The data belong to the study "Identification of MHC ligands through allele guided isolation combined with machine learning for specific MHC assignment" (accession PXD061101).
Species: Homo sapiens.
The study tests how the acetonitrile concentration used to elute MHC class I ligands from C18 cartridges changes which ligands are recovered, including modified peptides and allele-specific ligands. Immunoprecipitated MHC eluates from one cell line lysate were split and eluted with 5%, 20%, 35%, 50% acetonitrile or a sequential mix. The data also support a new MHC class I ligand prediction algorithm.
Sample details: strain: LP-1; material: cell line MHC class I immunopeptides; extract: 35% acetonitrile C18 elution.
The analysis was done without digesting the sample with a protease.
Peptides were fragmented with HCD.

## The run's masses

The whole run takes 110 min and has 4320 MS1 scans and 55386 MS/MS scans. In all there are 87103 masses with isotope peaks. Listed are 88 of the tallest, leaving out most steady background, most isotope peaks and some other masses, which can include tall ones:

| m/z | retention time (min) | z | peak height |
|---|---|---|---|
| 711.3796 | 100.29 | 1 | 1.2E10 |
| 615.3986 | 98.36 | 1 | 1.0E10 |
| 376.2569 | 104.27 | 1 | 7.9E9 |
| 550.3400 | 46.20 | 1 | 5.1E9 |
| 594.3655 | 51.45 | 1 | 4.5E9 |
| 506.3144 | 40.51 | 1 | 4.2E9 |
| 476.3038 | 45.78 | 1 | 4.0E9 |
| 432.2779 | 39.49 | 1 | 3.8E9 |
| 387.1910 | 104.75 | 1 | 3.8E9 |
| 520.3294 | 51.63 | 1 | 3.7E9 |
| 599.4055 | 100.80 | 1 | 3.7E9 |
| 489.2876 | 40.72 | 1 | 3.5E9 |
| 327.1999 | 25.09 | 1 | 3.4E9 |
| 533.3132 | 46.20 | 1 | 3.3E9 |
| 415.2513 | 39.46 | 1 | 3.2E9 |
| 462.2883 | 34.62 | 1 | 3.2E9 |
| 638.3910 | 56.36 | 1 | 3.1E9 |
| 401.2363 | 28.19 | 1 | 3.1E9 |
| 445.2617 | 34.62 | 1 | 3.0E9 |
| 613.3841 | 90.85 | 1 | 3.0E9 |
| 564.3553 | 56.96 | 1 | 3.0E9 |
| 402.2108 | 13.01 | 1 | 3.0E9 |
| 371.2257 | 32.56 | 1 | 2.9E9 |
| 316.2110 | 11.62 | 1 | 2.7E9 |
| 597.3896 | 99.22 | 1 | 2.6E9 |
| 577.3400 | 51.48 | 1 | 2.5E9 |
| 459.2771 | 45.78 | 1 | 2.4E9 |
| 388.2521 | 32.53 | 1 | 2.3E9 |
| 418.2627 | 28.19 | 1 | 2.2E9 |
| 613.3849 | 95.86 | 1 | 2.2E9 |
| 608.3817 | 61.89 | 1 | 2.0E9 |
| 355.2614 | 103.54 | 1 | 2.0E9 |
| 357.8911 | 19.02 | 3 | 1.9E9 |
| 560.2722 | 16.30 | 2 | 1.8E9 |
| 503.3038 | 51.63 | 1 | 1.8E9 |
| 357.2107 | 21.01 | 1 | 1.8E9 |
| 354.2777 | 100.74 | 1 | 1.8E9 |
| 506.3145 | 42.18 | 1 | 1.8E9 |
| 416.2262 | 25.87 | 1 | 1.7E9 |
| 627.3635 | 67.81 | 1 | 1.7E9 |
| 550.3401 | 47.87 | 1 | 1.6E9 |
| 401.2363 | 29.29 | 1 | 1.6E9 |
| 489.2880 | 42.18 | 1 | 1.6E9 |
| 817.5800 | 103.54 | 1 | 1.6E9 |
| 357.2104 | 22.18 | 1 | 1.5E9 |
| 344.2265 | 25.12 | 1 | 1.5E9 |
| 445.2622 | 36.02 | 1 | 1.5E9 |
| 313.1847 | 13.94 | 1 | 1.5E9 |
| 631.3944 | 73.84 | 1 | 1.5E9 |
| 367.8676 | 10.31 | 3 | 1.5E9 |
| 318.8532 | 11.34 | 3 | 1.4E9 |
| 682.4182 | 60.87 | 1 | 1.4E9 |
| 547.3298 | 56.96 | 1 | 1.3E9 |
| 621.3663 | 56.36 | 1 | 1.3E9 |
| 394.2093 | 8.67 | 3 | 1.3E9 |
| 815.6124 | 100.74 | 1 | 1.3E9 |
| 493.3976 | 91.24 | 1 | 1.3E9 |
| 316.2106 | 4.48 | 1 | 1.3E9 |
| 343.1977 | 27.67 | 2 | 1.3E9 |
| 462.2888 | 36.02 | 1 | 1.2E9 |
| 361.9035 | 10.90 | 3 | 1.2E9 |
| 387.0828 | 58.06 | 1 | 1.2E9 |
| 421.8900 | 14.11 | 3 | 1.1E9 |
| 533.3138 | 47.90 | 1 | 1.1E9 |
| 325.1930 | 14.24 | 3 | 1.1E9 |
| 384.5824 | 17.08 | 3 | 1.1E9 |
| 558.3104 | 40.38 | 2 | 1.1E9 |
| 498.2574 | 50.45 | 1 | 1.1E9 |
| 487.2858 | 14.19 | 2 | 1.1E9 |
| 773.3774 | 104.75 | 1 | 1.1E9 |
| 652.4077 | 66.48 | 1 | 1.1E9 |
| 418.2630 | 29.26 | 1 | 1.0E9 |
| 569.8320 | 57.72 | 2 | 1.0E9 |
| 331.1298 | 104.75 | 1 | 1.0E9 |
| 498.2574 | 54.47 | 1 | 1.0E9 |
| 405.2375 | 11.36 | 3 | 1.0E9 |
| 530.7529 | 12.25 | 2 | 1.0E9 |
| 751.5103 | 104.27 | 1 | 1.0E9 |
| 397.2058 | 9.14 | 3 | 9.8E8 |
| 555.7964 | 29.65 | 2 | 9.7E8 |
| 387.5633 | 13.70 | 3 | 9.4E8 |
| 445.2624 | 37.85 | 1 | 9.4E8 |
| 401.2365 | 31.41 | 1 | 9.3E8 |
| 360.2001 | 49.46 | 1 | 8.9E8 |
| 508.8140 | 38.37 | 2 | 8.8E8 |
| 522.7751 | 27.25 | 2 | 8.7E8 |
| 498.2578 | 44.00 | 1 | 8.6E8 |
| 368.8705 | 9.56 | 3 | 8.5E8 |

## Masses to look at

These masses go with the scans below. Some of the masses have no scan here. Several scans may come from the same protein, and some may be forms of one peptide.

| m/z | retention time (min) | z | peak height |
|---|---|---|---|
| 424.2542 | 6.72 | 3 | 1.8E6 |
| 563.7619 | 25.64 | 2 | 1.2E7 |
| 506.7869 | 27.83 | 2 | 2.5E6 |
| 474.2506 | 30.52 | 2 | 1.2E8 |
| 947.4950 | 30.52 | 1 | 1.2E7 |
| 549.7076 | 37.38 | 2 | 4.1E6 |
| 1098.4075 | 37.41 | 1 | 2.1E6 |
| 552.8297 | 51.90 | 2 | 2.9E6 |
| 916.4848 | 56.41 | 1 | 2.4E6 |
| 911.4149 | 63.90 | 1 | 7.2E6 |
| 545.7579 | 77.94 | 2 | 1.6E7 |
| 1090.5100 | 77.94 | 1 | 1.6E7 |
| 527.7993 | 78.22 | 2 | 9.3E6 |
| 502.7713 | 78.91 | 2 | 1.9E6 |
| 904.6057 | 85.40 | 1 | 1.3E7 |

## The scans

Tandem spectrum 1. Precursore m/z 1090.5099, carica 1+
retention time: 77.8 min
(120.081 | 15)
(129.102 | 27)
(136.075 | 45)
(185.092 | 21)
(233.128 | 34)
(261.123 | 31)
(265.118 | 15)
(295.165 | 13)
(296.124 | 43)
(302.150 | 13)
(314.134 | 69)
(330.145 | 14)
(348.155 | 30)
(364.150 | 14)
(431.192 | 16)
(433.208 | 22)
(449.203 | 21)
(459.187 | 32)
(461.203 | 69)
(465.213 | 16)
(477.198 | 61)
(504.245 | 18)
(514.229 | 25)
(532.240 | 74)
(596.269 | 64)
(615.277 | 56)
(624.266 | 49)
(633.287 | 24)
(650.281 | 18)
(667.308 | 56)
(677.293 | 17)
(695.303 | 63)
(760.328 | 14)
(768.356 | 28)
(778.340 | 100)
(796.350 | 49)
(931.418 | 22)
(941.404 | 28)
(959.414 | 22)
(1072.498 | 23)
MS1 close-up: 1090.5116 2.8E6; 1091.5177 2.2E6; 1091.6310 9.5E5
Assignment: YPSEFATYL
How sure: high
Protein: Casein kinase I isoform delta (CSNK1D, P48730)
Peak identities:
295.165 → y2
261.123 → b2
348.155 → b3
477.198 → b4
624.266 → b5
695.303 → b6
796.350 → b7
959.414 → b8
459.187 → b4-18
677.293 → b6-18
778.340 → b7-18
941.404 → b8-18
233.128 → a2
449.203 → a4
596.269 → a5
667.308 → a6
768.356 → a7
931.418 → a8
1072.498 → parent-18
185.092 → PS internal
265.118 → TY internal
296.124 → PSE-18 internal
314.134 → PSE internal
364.150 → SEF internal
461.203 → PSEF internal
532.240 → PSEFA internal
633.287 → PSEFAT internal
120.081 → F immonium
136.075 → Y immonium

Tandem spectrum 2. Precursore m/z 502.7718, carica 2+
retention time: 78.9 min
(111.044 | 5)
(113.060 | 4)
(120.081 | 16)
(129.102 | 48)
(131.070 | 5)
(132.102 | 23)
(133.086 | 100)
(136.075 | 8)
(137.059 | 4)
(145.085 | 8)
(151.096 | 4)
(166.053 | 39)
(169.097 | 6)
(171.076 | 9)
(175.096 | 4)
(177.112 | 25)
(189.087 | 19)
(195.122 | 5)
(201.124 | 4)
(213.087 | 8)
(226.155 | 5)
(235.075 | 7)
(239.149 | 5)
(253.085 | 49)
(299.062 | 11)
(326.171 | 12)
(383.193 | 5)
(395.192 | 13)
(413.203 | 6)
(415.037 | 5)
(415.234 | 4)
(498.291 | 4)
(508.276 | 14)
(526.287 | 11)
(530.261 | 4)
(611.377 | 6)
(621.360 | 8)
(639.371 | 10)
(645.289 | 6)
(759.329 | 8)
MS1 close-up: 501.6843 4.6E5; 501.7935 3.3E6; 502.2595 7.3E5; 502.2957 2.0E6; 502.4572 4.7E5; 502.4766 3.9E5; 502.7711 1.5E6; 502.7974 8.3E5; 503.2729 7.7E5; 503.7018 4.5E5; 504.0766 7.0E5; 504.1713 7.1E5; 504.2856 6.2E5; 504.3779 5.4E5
Assignment: PDLSIISM[+15.9949]L
How sure: medium
Other contenders: LPDLSIISM[+15.9949] (very low)
More than one peptide fits the precursor and some of the fragments.
Peak identities (best match):
132.102 → y1
213.087 → b2
326.171 → b3
413.203 → b4
526.287 → b5
639.371 → b6
395.192 → b4-18
508.276 → b5-18
621.360 → b6-18
498.291 → a5
611.377 → a6

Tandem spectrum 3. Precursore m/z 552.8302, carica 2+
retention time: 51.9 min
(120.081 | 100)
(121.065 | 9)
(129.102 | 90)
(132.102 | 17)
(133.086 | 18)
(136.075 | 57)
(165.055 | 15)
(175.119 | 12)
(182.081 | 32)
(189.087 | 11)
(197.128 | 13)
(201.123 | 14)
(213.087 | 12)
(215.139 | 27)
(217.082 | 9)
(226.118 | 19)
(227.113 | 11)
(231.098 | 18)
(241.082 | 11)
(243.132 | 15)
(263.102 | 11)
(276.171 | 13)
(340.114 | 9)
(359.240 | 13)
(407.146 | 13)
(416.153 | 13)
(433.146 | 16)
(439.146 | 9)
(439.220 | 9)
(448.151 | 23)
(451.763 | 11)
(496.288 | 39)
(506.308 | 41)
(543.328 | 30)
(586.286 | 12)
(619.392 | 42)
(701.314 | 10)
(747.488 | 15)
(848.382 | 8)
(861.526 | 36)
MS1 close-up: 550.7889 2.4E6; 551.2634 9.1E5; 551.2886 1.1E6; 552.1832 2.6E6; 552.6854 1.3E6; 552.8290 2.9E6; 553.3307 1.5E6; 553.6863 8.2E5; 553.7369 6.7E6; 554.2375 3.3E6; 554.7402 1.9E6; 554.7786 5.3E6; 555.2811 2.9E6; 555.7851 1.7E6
Assignment: SRFLLERAL
How sure: medium
Protein: Phosphatidylinositol 4,5-bisphosphate 3-kinase catalytic subunit beta isoform (PIK3CB, P42338), if the peptide is right
Peak identities:
132.102 → y1
359.240 → y3
861.526 → y7
451.763 → b7^2
227.113 → b2-17
120.081 → F immonium

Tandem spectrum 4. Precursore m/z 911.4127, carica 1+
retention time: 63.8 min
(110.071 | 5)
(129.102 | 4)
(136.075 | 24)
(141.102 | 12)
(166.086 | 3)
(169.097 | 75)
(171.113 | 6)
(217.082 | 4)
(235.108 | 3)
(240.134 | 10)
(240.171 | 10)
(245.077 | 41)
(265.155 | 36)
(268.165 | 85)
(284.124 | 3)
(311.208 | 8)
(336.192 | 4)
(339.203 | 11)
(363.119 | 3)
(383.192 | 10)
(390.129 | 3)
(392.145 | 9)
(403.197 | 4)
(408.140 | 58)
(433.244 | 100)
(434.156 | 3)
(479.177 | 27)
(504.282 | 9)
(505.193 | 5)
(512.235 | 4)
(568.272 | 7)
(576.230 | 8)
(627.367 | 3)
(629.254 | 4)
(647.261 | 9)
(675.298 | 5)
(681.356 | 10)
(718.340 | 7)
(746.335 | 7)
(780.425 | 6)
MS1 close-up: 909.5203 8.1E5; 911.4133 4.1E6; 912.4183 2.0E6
Assignment: DEYAPAVF
How sure: high
Protein: Glycosylated lysosomal membrane protein (GLMP, Q8WWB7)
Peak identities:
166.086 → y1
265.155 → y2
336.192 → y3
433.244 → y4
504.282 → y5
245.077 → b2
408.140 → b3
479.177 → b4
576.230 → b5
647.261 → b6
746.335 → b7
629.254 → b6-18
217.082 → a2
718.340 → a7
141.102 → AP-28 internal
169.097 → AP internal
171.113 → AV internal
235.108 → YA internal
240.134 → APA internal
268.165 → PAV internal
339.203 → APAV internal
403.197 → YAPA internal
136.075 → Y immonium

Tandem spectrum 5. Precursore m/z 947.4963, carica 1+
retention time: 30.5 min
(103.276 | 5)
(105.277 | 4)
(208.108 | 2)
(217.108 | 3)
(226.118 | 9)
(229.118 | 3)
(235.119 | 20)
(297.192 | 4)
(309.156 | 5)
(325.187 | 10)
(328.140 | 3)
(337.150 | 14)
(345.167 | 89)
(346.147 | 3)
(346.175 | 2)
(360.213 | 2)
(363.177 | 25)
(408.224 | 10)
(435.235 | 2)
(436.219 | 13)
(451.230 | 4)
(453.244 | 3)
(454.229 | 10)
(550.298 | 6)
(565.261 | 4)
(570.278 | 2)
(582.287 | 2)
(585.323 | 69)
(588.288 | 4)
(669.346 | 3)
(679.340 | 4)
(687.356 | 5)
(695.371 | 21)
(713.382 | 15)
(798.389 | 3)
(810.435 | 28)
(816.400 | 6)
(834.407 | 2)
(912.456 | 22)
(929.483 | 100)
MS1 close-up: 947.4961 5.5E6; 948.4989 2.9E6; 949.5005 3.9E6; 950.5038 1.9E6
Assignment: HPQPGAVEL
How sure: high
Protein: Multifunctional protein CAD (CAD, P27708)
Peak identities:
360.213 → y3
585.323 → y6
713.382 → y7
810.435 → y8
235.119 → b2
363.177 → b3
588.288 → b6
687.356 → b7
816.400 → b8
695.371 → y7-18
570.278 → b6-18
669.346 → b7-18
798.389 → b8-18
929.483 → parent-18
226.118 → PQ internal
229.118 → VE internal
325.187 → PGAV internal
451.230 → PQPGA internal
454.229 → PGAVE internal
550.298 → PQPGAV internal

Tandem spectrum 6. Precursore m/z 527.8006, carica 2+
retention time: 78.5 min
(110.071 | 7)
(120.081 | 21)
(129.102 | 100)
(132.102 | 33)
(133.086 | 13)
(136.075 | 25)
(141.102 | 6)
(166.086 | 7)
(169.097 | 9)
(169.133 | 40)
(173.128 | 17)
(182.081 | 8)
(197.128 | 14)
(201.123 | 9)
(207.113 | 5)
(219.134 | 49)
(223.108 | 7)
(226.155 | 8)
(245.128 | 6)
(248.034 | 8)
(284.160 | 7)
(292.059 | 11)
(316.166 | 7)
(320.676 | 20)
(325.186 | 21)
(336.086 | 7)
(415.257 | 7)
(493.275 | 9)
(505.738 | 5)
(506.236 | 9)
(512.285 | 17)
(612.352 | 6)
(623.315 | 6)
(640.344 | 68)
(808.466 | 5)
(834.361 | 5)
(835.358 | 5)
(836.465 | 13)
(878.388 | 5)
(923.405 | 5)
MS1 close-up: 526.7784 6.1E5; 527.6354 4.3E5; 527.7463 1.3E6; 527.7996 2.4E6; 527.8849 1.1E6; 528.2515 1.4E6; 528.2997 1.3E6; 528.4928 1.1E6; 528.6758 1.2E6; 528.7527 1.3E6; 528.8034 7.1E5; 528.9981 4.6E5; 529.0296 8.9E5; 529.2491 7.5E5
Assignment: FPAPVQPVSL
How sure: high
Protein: PHD finger protein 21A (PHF21A, Q96BD5)
Peak identities:
132.102 → y1
219.134 → y2
415.257 → y4
245.128 → b2
316.166 → b3
512.285 → b5
640.344 → b6
836.465 → b8
201.123 → y2-18
623.315 → b6-17
612.352 → a6
808.466 → a8
284.160 → PVS internal
325.186 → PVQ internal
493.275 → PAPVQ internal
120.081 → F immonium

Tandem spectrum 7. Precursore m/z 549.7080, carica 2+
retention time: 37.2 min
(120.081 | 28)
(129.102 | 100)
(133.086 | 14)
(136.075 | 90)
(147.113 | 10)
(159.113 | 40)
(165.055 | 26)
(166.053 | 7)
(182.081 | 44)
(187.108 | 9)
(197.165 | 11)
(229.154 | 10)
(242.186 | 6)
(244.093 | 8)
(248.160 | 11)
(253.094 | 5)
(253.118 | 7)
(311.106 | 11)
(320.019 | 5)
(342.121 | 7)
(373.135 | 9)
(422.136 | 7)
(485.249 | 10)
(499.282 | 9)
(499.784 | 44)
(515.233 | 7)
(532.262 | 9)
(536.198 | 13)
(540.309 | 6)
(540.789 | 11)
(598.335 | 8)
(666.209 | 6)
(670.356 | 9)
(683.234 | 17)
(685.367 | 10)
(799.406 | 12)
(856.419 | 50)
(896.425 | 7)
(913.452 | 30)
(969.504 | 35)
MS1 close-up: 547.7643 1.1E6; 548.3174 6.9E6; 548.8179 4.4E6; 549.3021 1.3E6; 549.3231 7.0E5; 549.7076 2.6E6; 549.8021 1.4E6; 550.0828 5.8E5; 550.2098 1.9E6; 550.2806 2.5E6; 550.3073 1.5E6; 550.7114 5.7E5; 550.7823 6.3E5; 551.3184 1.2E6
Assignment: NEEYM[+15.9949]YAY
How sure: high
Protein: DNA-binding protein RFX5 (RFX5, P48382)
Peak identities:
182.081 → y1
253.118 → y2
244.093 → b2
373.135 → b3
536.198 → b4
683.234 → b5
666.209 → b5-17
136.075 → Y immonium

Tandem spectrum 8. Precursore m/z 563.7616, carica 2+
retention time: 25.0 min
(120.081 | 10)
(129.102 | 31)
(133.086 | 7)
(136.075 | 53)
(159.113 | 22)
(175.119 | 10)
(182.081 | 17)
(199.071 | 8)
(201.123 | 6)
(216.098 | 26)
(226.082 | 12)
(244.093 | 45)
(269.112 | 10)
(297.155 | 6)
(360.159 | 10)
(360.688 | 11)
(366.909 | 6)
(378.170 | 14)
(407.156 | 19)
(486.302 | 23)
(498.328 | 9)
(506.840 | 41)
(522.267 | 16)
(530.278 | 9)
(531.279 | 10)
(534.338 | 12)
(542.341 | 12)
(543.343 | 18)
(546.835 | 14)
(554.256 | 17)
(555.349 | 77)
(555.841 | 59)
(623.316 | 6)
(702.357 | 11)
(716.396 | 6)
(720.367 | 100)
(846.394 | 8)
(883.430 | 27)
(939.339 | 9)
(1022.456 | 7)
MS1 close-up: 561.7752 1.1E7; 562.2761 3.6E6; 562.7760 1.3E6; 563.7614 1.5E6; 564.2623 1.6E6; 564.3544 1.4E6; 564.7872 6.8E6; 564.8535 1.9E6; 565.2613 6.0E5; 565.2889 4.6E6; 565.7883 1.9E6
Assignment: NEYPTPRSY
How sure: high
Protein: Uncharacterized protein C2orf74 (C2orf74, A8MZ97)
Peak identities:
182.081 → y1
269.112 → y2
522.267 → y4
623.316 → y5
720.367 → y6
360.688 → y6^2
883.430 → y7
244.093 → b2
407.156 → b3
702.357 → y6-18
226.082 → b2-18
216.098 → a2
136.075 → Y immonium

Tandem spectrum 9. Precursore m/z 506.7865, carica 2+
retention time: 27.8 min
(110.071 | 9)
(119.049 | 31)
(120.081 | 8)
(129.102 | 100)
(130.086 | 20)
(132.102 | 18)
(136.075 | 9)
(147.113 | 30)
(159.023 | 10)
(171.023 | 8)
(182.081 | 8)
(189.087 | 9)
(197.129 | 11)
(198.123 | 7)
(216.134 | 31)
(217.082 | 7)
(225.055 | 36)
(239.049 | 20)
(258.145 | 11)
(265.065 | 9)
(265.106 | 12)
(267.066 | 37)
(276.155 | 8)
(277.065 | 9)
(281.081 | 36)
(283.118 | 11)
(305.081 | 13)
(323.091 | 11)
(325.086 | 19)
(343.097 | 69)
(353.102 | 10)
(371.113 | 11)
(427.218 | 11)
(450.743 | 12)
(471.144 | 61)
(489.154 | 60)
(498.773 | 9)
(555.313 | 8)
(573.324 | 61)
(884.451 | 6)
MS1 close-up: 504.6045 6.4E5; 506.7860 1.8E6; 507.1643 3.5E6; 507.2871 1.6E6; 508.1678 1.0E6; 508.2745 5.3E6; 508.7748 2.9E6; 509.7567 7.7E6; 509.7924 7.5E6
Assignment: LGPTAPSLEK
How sure: medium
Other contenders: [-17.0265]-QLSKPSLEK (very low)
More than one peptide fits the precursor and some of the fragments.
Peak identities (best match):
147.113 → y1
276.155 → y2
573.324 → y5
129.102 → y1-18
130.086 → y1-17
258.145 → y2-18
555.313 → y5-18

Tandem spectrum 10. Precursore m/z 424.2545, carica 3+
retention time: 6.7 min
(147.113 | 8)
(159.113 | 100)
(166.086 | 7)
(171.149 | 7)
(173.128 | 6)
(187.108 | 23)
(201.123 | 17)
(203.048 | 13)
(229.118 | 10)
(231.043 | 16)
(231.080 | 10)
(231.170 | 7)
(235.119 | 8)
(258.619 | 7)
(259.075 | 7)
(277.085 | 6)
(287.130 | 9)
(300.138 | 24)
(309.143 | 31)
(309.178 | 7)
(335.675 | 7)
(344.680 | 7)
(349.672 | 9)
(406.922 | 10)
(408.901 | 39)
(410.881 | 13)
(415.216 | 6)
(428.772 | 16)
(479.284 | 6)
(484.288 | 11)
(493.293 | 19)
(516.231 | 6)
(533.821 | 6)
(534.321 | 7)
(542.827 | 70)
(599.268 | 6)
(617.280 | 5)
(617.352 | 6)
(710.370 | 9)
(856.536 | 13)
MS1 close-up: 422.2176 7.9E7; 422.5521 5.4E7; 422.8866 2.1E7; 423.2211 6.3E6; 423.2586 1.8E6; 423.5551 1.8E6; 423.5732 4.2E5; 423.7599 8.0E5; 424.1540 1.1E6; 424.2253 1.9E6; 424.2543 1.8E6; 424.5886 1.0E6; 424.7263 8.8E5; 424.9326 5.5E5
Assignment: SVVESQKRPLK
How sure: fairly high
Protein: Uncharacterized protein C2orf74 (C2orf74, A8MZ97)
Peak identities:
147.113 → y1
856.536 → y7
428.772 → y7^2
493.293 → y8^2
542.827 → y9^2
187.108 → b2
415.216 → b4
484.288 → y8-18^2
533.821 → y9-18^2
159.113 → a2
201.123 → VE-28 internal
229.118 → VE internal
534.321 → y9-18^2 isotope

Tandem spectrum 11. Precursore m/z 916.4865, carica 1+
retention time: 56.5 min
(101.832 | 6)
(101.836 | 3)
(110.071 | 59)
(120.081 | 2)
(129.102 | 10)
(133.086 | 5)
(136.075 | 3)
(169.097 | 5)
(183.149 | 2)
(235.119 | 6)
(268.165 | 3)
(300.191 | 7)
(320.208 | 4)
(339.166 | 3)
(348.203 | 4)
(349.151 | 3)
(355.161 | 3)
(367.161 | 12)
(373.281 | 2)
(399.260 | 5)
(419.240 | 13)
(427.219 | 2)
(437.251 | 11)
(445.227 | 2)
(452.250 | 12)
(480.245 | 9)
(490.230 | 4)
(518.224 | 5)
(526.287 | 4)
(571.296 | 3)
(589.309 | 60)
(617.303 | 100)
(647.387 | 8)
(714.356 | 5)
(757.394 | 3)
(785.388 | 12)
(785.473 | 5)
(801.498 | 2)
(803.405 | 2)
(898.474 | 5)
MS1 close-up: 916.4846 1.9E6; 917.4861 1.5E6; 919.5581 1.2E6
Assignment: [-17.0265]-QASPLHPAL
How sure: high
Protein: Glycosylated lysosomal membrane protein (GLMP, Q8WWB7)
Peak identities:
300.191 → y3
437.251 → y4
647.387 → y6
367.161 → b4
480.245 → b5
617.303 → b6
714.356 → b7
785.388 → b8
419.240 → y4-18
349.151 → b4-18
339.166 → a4
452.250 → a5
589.309 → a6
757.394 → a8
898.474 → parent-18
169.097 → PA internal
235.119 → HP internal
348.203 → PLH internal
110.071 → H immonium

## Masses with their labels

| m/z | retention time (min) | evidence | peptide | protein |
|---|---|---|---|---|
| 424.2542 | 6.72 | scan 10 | SVVESQKRPLK | C2orf74 |
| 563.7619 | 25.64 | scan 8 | NEYPTPRSY | C2orf74 |
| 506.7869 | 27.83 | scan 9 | LGPTAPSLEK (uncertain) | - |
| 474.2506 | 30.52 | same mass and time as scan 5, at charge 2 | HPQPGAVEL | CAD |
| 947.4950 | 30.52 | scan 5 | HPQPGAVEL | CAD |
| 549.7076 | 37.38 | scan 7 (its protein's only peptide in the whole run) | NEEYM[+15.9949]YAY | RFX5 (rests on one peptide) |
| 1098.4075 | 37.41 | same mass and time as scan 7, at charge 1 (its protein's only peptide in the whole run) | NEEYM[+15.9949]YAY | RFX5 (rests on one peptide) |
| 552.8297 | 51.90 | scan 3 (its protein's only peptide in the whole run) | SRFLLERAL (uncertain) | PIK3CB, if the peptide is right (rests on one peptide) |
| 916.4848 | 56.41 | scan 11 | [-17.0265]-QASPLHPAL | GLMP |
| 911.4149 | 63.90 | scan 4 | DEYAPAVF | GLMP |
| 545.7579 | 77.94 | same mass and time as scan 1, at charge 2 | YPSEFATYL | CSNK1D |
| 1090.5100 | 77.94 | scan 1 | YPSEFATYL | CSNK1D |
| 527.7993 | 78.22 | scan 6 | FPAPVQPVSL | PHF21A |
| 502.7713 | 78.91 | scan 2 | PDLSIISM[+15.9949]L (uncertain) | - |
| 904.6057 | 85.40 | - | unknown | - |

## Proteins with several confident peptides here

- Scans 4 and 11: 2 peptides of Glycosylated lysosomal membrane protein (GLMP, Q8WWB7). These scans cover residues 258-265 and 301-309 of its 406 residues.
- Scans 8 and 10: 2 peptides of Uncharacterized protein C2orf74 (C2orf74, A8MZ97). These scans cover residues 146-156 and 171-179 of its 187 residues.